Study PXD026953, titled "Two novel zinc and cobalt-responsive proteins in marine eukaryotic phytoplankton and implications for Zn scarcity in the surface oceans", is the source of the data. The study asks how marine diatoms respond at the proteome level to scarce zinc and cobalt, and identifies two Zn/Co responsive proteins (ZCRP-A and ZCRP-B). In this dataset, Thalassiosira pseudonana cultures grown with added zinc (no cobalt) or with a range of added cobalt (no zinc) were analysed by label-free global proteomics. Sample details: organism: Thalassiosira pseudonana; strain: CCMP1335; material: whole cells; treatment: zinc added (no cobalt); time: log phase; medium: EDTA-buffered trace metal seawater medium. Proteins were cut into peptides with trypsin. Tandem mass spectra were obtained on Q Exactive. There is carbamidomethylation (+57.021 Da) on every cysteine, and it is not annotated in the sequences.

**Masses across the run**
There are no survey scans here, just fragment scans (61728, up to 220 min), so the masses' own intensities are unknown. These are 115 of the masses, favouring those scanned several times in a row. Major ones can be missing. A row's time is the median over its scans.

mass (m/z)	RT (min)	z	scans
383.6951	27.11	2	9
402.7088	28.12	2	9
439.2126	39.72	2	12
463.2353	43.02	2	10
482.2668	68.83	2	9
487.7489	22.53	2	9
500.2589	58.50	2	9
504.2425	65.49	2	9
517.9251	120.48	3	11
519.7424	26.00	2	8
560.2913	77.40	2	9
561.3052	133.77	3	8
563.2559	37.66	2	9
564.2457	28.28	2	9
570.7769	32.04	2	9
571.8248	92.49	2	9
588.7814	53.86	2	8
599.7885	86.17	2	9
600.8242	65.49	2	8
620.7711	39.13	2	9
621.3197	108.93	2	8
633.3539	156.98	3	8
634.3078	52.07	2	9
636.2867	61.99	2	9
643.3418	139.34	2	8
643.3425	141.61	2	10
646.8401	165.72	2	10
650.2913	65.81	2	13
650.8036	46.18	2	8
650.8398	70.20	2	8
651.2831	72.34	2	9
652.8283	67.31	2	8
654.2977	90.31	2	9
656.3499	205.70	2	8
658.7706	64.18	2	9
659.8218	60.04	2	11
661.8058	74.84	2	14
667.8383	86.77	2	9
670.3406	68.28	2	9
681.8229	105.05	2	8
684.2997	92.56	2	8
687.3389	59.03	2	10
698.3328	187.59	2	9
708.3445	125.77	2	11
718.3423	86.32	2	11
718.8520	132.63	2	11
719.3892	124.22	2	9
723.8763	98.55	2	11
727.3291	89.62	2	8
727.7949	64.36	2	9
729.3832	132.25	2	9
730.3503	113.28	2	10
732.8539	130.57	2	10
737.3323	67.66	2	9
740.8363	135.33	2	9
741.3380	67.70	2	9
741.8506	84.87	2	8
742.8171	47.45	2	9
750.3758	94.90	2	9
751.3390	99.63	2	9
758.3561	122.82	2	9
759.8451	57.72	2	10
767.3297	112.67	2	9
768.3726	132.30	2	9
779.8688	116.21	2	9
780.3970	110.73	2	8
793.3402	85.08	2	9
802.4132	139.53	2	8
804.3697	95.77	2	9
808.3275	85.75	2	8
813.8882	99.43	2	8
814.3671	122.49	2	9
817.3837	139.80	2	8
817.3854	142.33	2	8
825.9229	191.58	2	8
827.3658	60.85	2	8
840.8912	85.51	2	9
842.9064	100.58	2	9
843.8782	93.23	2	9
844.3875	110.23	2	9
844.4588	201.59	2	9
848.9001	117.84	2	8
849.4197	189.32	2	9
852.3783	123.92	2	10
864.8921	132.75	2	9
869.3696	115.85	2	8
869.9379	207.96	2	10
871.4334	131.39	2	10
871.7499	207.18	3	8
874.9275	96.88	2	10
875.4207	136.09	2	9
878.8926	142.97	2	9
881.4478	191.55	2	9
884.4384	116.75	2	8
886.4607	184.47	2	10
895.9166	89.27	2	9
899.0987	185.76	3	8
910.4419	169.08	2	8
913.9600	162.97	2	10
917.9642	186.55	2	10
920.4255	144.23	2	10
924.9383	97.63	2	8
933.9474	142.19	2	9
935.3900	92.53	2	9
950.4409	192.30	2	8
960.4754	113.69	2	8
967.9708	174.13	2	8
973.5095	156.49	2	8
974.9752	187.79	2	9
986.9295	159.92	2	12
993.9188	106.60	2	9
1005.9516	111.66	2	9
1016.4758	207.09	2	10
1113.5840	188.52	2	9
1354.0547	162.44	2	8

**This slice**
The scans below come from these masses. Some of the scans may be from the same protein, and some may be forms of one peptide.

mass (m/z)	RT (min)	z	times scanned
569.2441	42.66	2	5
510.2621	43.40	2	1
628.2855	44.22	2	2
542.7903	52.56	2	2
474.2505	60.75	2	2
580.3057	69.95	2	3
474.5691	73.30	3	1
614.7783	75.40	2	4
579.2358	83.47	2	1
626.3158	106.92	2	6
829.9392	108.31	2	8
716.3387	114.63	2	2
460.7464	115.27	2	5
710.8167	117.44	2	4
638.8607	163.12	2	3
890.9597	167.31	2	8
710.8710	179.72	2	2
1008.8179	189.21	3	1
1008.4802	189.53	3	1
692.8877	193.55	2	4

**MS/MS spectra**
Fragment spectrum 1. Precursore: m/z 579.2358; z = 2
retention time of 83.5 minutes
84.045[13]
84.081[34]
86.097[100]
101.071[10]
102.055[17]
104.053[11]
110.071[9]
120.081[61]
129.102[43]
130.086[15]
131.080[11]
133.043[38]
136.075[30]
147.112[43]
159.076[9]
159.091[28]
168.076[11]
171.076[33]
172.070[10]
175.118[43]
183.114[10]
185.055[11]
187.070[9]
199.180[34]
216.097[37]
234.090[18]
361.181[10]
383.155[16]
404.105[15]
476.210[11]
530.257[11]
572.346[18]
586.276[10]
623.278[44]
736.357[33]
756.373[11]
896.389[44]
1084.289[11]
Fragment annotation: 86.097 = imm. L/I, 120.081 = imm. F, 133.043 = a1, 159.076 = internal-DA-CO, 175.118 = y1, 187.070 = internal-DA, 234.090 = a2, 361.181 = y3, 404.105 = b3-H2O, 476.210 = y4, 623.278 = y5, 736.357 = y6, 896.389 = y7
Candidate: CTCLFDADR
Certainty: 90%
Runners-up: nothing close
Protein: Uncharacterized protein (THAPSDRAFT_1896, B8BS85, Thalassiosira pseudonana)

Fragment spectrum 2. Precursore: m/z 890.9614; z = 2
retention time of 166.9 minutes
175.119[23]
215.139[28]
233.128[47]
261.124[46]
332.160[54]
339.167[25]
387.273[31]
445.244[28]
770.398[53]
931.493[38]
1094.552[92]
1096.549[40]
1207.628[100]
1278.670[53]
Fragment annotation: 175.119 = y1, 215.139 = a2, 233.128 = internal-PY-CO, 261.124 = internal-PY, 332.160 = internal-PYA, 387.273 = y3, 445.244 = internal-LPYA, 931.493 = y8, 1094.552 = y9, 1207.628 = y10, 1278.670 = y11
Candidate: ELPYALYDSQDVLVR
Certainty: 90%
Runners-up: nothing close
Protein: Limiting CO2-inducible protein B/C beta carbonyic anhydrase domain-containing protein (THAPSDRAFT_bd1765, B8LE17, Thalassiosira pseudonana)

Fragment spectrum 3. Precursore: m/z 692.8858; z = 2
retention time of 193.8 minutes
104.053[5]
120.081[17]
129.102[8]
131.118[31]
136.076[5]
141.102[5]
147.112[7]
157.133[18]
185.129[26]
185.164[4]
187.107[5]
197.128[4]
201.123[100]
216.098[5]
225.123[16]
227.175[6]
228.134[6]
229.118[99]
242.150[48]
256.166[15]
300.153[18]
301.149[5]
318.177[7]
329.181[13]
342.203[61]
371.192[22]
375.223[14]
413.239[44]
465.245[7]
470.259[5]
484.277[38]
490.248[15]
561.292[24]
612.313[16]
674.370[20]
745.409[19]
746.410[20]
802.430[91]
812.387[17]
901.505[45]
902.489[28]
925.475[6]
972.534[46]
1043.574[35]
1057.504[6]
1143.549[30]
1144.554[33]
Fragment annotation: 129.102 = y1-H2O, 147.112 = y1, 157.133 = internal-LA-CO, 185.129 = internal-LA, 201.123 = a2, 227.175 = internal-IL, 228.134 = internal-AVG, 229.118 = b2, 242.150 = internal-AAV, 256.166 = internal-LAA, 300.153 = internal-LAD, 342.203 = b3, 371.192 = internal-ALAD, 375.223 = y3, 413.239 = b4, 484.277 = b5, 490.248 = y4, 561.292 = y5, 674.370 = y6, 745.409 = y7, 802.430 = y8, 901.505 = y9, 972.534 = y10, 1043.574 = y11
Candidate: DILAAVGALADVEK
Certainty: 99%
Runners-up: nothing close
Protein: RL4e, ribosomal protein 4e 60S large ribosomal subunit (RL4e, B8C239, Thalassiosira pseudonana)

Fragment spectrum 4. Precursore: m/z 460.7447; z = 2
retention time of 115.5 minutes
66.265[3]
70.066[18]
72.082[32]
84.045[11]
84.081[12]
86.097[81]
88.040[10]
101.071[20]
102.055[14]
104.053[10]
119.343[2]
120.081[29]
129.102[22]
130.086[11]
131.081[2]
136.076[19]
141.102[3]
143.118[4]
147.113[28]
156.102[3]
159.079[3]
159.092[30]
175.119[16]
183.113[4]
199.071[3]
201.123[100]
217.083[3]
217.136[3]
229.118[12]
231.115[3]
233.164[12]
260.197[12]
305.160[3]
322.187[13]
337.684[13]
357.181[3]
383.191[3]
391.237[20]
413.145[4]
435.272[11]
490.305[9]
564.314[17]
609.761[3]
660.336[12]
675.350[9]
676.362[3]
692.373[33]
Fragment annotation: 84.045 = imm. E-H2O, 86.097 = imm. L/I, 88.040 = a1, 101.071 = imm. Q, 102.055 = imm. E, 120.081 = imm. F, 175.119 = y1, 201.123 = a2, 229.118 = b2, 305.160 = y2-NH3, 322.187 = y2, 337.684 = y5-H2O++, 435.272 = y3, 564.314 = y4, 675.350 = y5-NH3, 692.373 = y5
Candidate: DIQEIFR
Certainty: 95%
Runners-up: nothing close
Protein: RNA helicase (THAPSDRAFT_269556, B8LBP2, Thalassiosira pseudonana)

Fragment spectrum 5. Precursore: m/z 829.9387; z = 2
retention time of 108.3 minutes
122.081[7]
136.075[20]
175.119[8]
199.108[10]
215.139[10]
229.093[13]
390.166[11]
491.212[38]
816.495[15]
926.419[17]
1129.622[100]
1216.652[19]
Fragment annotation: 175.119 = y1, 199.108 = internal-PT, 215.139 = b2, 229.093 = internal-NN, 816.495 = y7, 926.419 = b9-H2O, 1129.622 = y10, 1216.652 = y11
Candidate: ITNNSPTDTVQLLSR
Certainty: 90%
Runners-up: nothing close
Protein: ApaG domain-containing protein (THAPSDRAFT_22763, B8C306, Thalassiosira pseudonana)

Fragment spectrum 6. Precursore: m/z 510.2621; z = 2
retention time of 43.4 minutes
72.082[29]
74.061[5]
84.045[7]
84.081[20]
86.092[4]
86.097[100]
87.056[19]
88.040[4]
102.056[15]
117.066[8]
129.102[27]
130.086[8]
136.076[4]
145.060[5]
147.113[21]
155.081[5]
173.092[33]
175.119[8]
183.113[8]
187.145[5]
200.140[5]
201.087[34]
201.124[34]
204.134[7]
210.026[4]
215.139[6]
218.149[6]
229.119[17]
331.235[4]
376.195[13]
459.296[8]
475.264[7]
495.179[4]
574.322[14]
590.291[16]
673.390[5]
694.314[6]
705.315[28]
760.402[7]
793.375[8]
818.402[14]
Fragment annotation: 72.082 = imm. V, 84.081 = imm. K-NH3, 86.097 = imm. L/I, 87.056 = imm. N, 88.040 = imm. D, 117.066 = a2, 129.102 = y1-H2O, 130.086 = y1-NH3, 145.060 = b2, 147.113 = y1, 200.140 = y2-H2O, 201.124 = y2-NH3, 218.149 = y2, 331.235 = y3, 459.296 = y5, 574.322 = y6, 673.390 = y7
Candidate: GSNSVDGALAK selected as M+1
Certainty: 99%
Runners-up: nothing close
Protein: Pyruvate kinase (THAPSDRAFT_31810, B8BVN3, Thalassiosira pseudonana)

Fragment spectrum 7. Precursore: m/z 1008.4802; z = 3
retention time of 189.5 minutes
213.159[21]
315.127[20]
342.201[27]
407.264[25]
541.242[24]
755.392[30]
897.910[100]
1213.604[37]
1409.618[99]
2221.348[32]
Fragment annotation: 213.159 = b2, 315.127 = internal-NEA, 342.201 = b3, 407.264 = y3, 755.392 = b7, 1409.618 = y12
Candidate: VLEVNEALTDEP[Oxidation]GMVNSNAEDDAWFIK selected as M+1
Certainty: 35%
Runners-up: VLEVNEALTDEPGM[Oxidation]VNSNAEDDAWFIK selected as M+1 (25%)
Protein: Glycine cleavage system H protein (GDCH, B8C5A8, Thalassiosira pseudonana), if the peptide is right

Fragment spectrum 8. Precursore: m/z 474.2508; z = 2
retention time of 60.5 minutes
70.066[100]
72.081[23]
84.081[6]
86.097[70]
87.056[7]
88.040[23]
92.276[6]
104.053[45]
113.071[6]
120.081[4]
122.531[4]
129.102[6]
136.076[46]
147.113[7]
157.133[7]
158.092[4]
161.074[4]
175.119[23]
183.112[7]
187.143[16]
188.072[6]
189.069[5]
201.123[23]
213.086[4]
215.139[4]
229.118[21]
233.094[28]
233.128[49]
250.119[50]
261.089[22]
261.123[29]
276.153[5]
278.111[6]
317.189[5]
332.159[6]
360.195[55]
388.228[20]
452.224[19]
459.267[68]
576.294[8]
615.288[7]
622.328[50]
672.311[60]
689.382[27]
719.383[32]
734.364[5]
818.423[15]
Fragment annotation: 70.066 = imm. P, 86.097 = imm. L/I, 88.040 = imm. D, 136.076 = imm. Y, 158.092 = y1-NH3, 175.119 = y1, 201.123 = a2, 213.086 = internal-DP, 229.118 = b2, 233.128 = internal-PY-CO, 261.123 = internal-PY, 317.189 = y3, 332.159 = internal-PYA, 360.195 = y7++, 388.228 = y4, 459.267 = y5, 622.328 = y6, 719.383 = y7
Candidate: LDPYAAAAR
Certainty: 99%
Runners-up: nothing close
Protein: RL4e, ribosomal protein 4e 60S large ribosomal subunit (RL4e, B8C239, Thalassiosira pseudonana)

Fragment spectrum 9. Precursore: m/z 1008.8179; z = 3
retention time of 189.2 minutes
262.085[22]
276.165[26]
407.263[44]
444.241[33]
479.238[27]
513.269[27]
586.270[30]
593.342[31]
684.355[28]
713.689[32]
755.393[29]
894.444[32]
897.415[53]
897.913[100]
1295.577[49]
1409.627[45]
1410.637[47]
Fragment annotation: 407.263 = y3, 593.342 = y4, 684.355 = b6, 755.393 = b7, 894.444 = y7, 1295.577 = y11, 1409.627 = y12, 1410.637 = y12 iso1
Candidate: VLEVNEALTDEP[Oxidation]GMVNSNAEDDAWFIK selected as M+2
Certainty: 45%
Runners-up: VLEVNEALTDEPGM[Oxidation]VNSNAEDDAWFIK selected as M+2 (45%)
Protein: Glycine cleavage system H protein (GDCH, B8C5A8, Thalassiosira pseudonana)

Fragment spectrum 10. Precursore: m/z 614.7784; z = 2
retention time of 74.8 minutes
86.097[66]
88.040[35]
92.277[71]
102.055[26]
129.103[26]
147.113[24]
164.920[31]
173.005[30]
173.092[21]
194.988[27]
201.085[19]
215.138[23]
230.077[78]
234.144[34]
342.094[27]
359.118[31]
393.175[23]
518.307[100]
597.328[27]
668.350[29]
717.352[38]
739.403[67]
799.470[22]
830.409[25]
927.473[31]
Fragment annotation: 86.097 = imm. L/I, 88.040 = a1, 102.055 = imm. E, 129.103 = y1-H2O, 147.113 = y1, 230.077 = b2, 234.144 = y2, 342.094 = b3-NH3, 359.118 = b3, 393.175 = internal-AASY, 597.328 = y5, 668.350 = y6, 739.403 = y7
Candidate: DNEMAASYISK
Certainty: 99%
Runners-up: nothing close
Protein: NAD(P)-binding domain-containing protein (THAPSDRAFT_269557, B8LBQ0, Thalassiosira pseudonana)

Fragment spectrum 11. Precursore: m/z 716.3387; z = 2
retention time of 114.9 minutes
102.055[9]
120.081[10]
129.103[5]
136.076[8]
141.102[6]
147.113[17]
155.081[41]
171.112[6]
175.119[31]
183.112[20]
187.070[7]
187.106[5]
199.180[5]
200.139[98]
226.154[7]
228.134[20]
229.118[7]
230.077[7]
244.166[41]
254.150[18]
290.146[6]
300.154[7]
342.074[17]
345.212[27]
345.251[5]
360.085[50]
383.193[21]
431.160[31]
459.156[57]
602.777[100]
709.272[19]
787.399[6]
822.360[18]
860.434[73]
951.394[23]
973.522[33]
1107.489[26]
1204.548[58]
Fragment annotation: 102.055 = imm. E, 155.081 = internal-PG, 175.119 = y1, 200.139 = a2, 228.134 = b2, 229.118 = internal-VE, 254.150 = internal-PGV, 290.146 = y2, 383.193 = internal-PGVE, 602.777 = y10++, 709.272 = y5, 822.360 = y6, 951.394 = y7, 1107.489 = y9, 1204.548 = y10
Candidate: NLPGVELCCVDR
Certainty: 99%
Runners-up: nothing close
Protein: RL4e, ribosomal protein 4e 60S large ribosomal subunit (RL4e, B8C239, Thalassiosira pseudonana)

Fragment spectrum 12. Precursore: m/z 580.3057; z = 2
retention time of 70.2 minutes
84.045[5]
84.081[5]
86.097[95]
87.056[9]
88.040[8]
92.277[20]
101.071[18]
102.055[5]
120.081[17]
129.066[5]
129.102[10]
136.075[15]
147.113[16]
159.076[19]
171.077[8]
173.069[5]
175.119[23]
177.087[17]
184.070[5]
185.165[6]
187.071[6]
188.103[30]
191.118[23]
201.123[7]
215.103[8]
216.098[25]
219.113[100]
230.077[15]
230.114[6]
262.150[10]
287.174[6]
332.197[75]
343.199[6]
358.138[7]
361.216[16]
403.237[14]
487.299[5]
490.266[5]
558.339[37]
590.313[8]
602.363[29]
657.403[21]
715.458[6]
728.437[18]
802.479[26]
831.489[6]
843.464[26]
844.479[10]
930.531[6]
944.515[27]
Fragment annotation: 84.045 = imm. Q-NH3, 86.097 = imm. L/I, 87.056 = a1, 88.040 = imm. D, 101.071 = imm. Q, 175.119 = y1, 230.077 = b2, 262.150 = y2, 358.138 = b3, 361.216 = y3, 602.363 = y5, 715.458 = y6, 802.479 = y7, 930.531 = y8
Candidate: NDQSIQLVSR
Certainty: 99%
Runners-up: nothing close
Protein: ApaG domain-containing protein (THAPSDRAFT_22763, B8C306, Thalassiosira pseudonana)

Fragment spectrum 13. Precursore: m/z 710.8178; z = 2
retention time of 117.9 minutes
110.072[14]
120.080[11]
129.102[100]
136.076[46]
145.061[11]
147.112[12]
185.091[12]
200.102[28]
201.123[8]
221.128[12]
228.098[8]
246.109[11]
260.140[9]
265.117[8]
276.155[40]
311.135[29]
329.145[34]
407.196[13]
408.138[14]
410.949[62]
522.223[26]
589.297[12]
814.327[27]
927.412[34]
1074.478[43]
Fragment annotation: 120.080 = imm. F, 136.076 = imm. Y, 145.061 = b2, 228.098 = b3-H2O, 246.109 = b3, 276.155 = y2, 329.145 = b4-H2O, 407.196 = y3, 408.138 = internal-YED, 522.223 = y4, 589.297 = b6-H2O, 814.327 = y6, 927.412 = y7, 1074.478 = y8
Candidate: SGTTFLYEDMKE
Certainty: 99%
Runners-up: nothing close
Protein: Ubiquitin-like domain-containing protein (THAPSDRAFT_40669, B8C272, Thalassiosira pseudonana)

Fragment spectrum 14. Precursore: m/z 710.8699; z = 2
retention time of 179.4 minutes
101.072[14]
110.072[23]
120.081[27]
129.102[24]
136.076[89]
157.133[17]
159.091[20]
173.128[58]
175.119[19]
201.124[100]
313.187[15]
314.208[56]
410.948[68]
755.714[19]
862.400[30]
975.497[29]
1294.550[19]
Fragment annotation: 101.072 = imm. Q, 173.128 = a2, 175.119 = y1, 201.124 = b2, 314.208 = b3, 862.400 = y7, 975.497 = y8
Candidate: TVLMIADQMLER selected as M+1
Certainty: 45%
Runners-up: TVLMLADQMLER selected as M+1 (45%)
Protein: Casein kinase I (THAPSDRAFT_22118, B8C149, Thalassiosira pseudonana)

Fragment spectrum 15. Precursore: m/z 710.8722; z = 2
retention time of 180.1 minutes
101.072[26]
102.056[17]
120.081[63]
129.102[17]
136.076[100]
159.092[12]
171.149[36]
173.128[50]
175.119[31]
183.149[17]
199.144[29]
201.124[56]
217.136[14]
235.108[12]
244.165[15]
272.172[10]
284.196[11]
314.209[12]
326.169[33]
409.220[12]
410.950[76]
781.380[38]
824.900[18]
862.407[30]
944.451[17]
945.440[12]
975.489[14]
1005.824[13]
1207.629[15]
Fragment annotation: 101.072 = imm. Q, 102.056 = imm. E, 173.128 = a2, 175.119 = y1, 201.124 = b2, 314.209 = b3, 862.407 = y7, 975.489 = y8
Candidate: TVLMIADQMLER selected as M+1
Certainty: 45%
Runners-up: TVLMLADQMLER selected as M+1 (45%)
Protein: Casein kinase I (THAPSDRAFT_22118, B8C149, Thalassiosira pseudonana)

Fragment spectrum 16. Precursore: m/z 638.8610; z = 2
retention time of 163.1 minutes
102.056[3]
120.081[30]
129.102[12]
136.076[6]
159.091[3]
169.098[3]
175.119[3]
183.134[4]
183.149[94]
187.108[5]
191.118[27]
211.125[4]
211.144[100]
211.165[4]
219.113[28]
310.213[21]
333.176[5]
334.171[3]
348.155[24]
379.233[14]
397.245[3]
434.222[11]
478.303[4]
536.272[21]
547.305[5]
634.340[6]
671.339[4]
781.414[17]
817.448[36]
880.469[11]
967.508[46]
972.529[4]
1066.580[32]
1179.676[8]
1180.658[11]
Fragment annotation: 102.056 = imm. E, 120.081 = imm. F, 129.102 = y1-H2O, 169.098 = internal-VS-H2O, 183.149 = a2, 187.108 = internal-VS, 211.144 = b2, 310.213 = b3, 333.176 = y3, 379.233 = b4-H2O, 397.245 = b4, 434.222 = y4, 478.303 = b5-H2O, 547.305 = y5, 634.340 = y6, 781.414 = y7, 880.469 = y8, 967.508 = y9, 1066.580 = y10, 1179.676 = y11
Candidate: PLVSVFSLTGEK
Certainty: 99%
Runners-up: nothing close
Protein: RL4e, ribosomal protein 4e 60S large ribosomal subunit (RL4e, B8C239, Thalassiosira pseudonana)

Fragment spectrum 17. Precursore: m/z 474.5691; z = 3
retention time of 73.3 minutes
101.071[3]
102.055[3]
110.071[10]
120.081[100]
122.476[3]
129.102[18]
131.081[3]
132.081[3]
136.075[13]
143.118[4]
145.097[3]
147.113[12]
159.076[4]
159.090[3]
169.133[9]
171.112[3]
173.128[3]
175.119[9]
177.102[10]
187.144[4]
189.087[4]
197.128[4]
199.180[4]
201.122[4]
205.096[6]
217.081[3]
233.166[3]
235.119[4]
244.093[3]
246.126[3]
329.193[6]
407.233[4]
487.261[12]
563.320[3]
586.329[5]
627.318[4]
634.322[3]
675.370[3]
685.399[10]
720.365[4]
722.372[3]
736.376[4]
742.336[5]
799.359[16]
Fragment annotation: 110.071 = imm. H, 175.119 = y1, 329.193 = y3, 487.261 = y5, 586.329 = y6, 685.399 = y7
Candidate: NDCPHIVVGTPGR
Certainty: 90%
Runners-up: nothing close
Protein: RNA helicase (THAPSDRAFT_269556, B8LBP2, Thalassiosira pseudonana)

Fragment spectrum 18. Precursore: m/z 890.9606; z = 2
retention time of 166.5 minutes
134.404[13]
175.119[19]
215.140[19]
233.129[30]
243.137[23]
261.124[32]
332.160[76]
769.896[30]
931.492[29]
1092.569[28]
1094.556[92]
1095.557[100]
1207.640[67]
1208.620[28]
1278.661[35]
Same precursor as scan 2 and at about the same time. Shared peaks include that scan's y1, y8, y9, y10 and y11.
Fragment annotation: 175.119 = y1, 215.140 = a2, 233.129 = internal-PY-CO, 243.137 = b2, 261.124 = internal-PY, 769.896 = y13++, 931.492 = y8, 1094.556 = y9, 1095.557 = y9 iso1, 1207.640 = y10, 1278.661 = y11
Candidate: ELPYALYDSQDVLVR
Certainty: 90%
Runners-up: nothing close
Protein: Limiting CO2-inducible protein B/C beta carbonyic anhydrase domain-containing protein (THAPSDRAFT_bd1765, B8LE17, Thalassiosira pseudonana)

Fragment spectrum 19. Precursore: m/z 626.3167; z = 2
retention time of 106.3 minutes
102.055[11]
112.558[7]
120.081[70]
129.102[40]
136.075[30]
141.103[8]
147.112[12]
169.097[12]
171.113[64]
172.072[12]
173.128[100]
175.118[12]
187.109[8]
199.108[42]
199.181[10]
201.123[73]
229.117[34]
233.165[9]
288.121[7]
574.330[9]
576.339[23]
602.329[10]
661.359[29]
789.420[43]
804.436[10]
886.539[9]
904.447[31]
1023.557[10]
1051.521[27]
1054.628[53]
Fragment annotation: 120.081 = imm. F, 171.113 = internal-GL, 173.128 = a2, 175.118 = y1, 201.123 = b2, 574.330 = y6, 661.359 = y7, 789.420 = y9, 904.447 = y10, 1051.521 = y11
Candidate: SLFDGASGGLATR
Certainty: 99%
Runners-up: nothing close
Protein: NAD(P)-binding domain-containing protein (THAPSDRAFT_269557, B8LBQ0, Thalassiosira pseudonana)

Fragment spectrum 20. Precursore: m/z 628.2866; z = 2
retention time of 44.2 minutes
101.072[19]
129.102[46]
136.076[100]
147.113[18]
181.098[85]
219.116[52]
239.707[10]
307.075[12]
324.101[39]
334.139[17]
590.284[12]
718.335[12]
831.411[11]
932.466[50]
Fragment annotation: 101.072 = imm. Q, 129.102 = y1-H2O, 136.076 = imm. Y, 147.113 = y1, 324.101 = b2, 590.284 = y5, 718.335 = y6, 831.411 = y7, 932.466 = y8
Candidate: YCTLQEGQEK
Certainty: 99%
Runners-up: nothing close
Protein: ApaG domain-containing protein (THAPSDRAFT_22763, B8C306, Thalassiosira pseudonana)

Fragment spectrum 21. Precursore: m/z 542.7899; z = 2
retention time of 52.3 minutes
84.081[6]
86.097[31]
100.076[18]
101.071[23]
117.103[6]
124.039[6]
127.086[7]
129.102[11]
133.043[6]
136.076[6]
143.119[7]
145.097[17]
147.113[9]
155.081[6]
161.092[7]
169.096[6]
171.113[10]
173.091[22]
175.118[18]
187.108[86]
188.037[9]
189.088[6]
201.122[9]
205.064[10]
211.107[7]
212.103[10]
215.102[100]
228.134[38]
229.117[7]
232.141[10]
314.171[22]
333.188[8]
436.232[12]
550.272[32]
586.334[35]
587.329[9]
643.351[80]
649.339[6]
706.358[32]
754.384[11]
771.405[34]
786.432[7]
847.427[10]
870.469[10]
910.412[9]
Fragment annotation: 101.071 = imm. Q, 127.086 = internal-GP-CO, 155.081 = internal-GP, 175.118 = y1, 187.108 = a2, 201.122 = internal-VT, 212.103 = internal-GPG, 215.102 = b2, 228.134 = internal-VQ, 232.141 = y2, 314.171 = b3, 333.188 = y3, 586.334 = y6, 643.351 = y7, 754.384 = y8-NH3, 771.405 = y8, 870.469 = y9
Candidate: DVVQGPGVTGR
Certainty: 99%
Runners-up: nothing close
Protein: ApaG domain-containing protein (THAPSDRAFT_22763, B8C306, Thalassiosira pseudonana)

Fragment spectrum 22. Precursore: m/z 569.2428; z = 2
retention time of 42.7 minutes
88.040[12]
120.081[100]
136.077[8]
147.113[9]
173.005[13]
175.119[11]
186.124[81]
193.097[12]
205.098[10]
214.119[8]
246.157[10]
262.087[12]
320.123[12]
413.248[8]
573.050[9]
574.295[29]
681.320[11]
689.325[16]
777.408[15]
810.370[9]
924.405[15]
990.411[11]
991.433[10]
Fragment annotation: 88.040 = imm. D, 120.081 = imm. F, 175.119 = y1, 205.098 = b2, 246.157 = y2, 320.123 = b3, 574.295 = y6, 689.325 = y7, 990.411 = y10
Candidate: FGDEDGAAEAR
Certainty: 99%
Runners-up: nothing close
Protein: ApaG domain-containing protein (THAPSDRAFT_22763, B8C306, Thalassiosira pseudonana)

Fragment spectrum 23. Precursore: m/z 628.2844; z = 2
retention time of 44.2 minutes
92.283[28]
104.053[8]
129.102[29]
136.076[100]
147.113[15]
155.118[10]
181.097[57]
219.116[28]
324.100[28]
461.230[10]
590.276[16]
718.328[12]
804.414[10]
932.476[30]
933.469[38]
Same precursor as scan 20 and at about the same time. Shared peaks include that scan's b2, y1, y5, y6 and y8.
Fragment annotation: 129.102 = y1-H2O, 136.076 = imm. Y, 147.113 = y1, 324.100 = b2, 461.230 = y4, 590.276 = y5, 718.328 = y6, 932.476 = y8
Candidate: YCTLQEGQEK
Certainty: 99%
Runners-up: nothing close
Protein: ApaG domain-containing protein (THAPSDRAFT_22763, B8C306, Thalassiosira pseudonana)

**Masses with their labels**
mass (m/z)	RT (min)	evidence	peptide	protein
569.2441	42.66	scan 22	FGDEDGAAEAR	ApaG domain-containing protein (B8C306)
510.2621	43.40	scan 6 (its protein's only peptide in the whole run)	GSNSVDGALAK selected as M+1	Pyruvate kinase (B8BVN3) (rests on one peptide)
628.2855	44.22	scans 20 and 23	YCTLQEGQEK	ApaG domain-containing protein (B8C306)
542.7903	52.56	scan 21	DVVQGPGVTGR	ApaG domain-containing protein (B8C306)
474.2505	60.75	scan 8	LDPYAAAAR	RL4e
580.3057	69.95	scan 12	NDQSIQLVSR	ApaG domain-containing protein (B8C306)
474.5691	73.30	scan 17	NDCPHIVVGTPGR	RNA helicase (B8LBP2)
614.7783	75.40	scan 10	DNEMAASYISK	NAD(P)-binding domain-containing protein (B8LBQ0)
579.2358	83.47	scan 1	CTCLFDADR	Uncharacterized protein (B8BS85)
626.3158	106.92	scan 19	SLFDGASGGLATR	NAD(P)-binding domain-containing protein (B8LBQ0)
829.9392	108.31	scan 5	ITNNSPTDTVQLLSR	ApaG domain-containing protein (B8C306)
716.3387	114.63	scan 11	NLPGVELCCVDR	RL4e
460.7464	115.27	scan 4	DIQEIFR	RNA helicase (B8LBP2)
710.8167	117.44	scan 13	SGTTFLYEDMKE	Ubiquitin-like domain-containing protein (B8C272)
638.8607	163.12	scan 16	PLVSVFSLTGEK	RL4e
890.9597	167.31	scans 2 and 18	ELPYALYDSQDVLVR	Limiting CO2-inducible protein B/C beta carbonyic anhydrase domain-containing protein (B8LE17)
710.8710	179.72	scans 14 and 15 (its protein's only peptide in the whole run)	TVLMIADQMLER selected as M+1 (I or L uncertain)	Casein kinase I (B8C149) (rests on one peptide)
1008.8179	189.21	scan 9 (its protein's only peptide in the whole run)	VLEVNEALTDEP[Oxidation]GMVNSNAEDDAWFIK selected as M+2 (site uncertain)	GDCH (rests on one peptide)
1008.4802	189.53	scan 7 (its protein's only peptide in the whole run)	VLEVNEALTDEP[Oxidation]GMVNSNAEDDAWFIK selected as M+1 (only a guess)	GDCH, if the peptide is right (rests on one peptide)
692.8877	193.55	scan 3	DILAAVGALADVEK	RL4e

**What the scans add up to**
- Scans 3, 8, 11 and 16: 4 peptides of RL4e, ribosomal protein 4e 60S large ribosomal subunit (RL4e, B8C239, Thalassiosira pseudonana). These scans cover residues 5-16, 167-180, 221-232 and 318-326 of its 378 residues.
- Scans 4 and 17: 2 peptides of RNA helicase (THAPSDRAFT_269556, B8LBP2, Thalassiosira pseudonana). These scans cover residues 170-182 and 217-223 of its 433 residues.
- Scans 5, 12, 20, 21, 22 and 23: 5 peptides of ApaG domain-containing protein (THAPSDRAFT_22763, B8C306, Thalassiosira pseudonana). These scans cover residues 185-195, 501-515, 576-585, 725-734 and 747-757 of its 826 residues.
- Scans 10 and 19: 2 peptides of NAD(P)-binding domain-containing protein (THAPSDRAFT_269557, B8LBQ0, Thalassiosira pseudonana). These scans cover residues 170-180 and 213-225 of its 256 residues.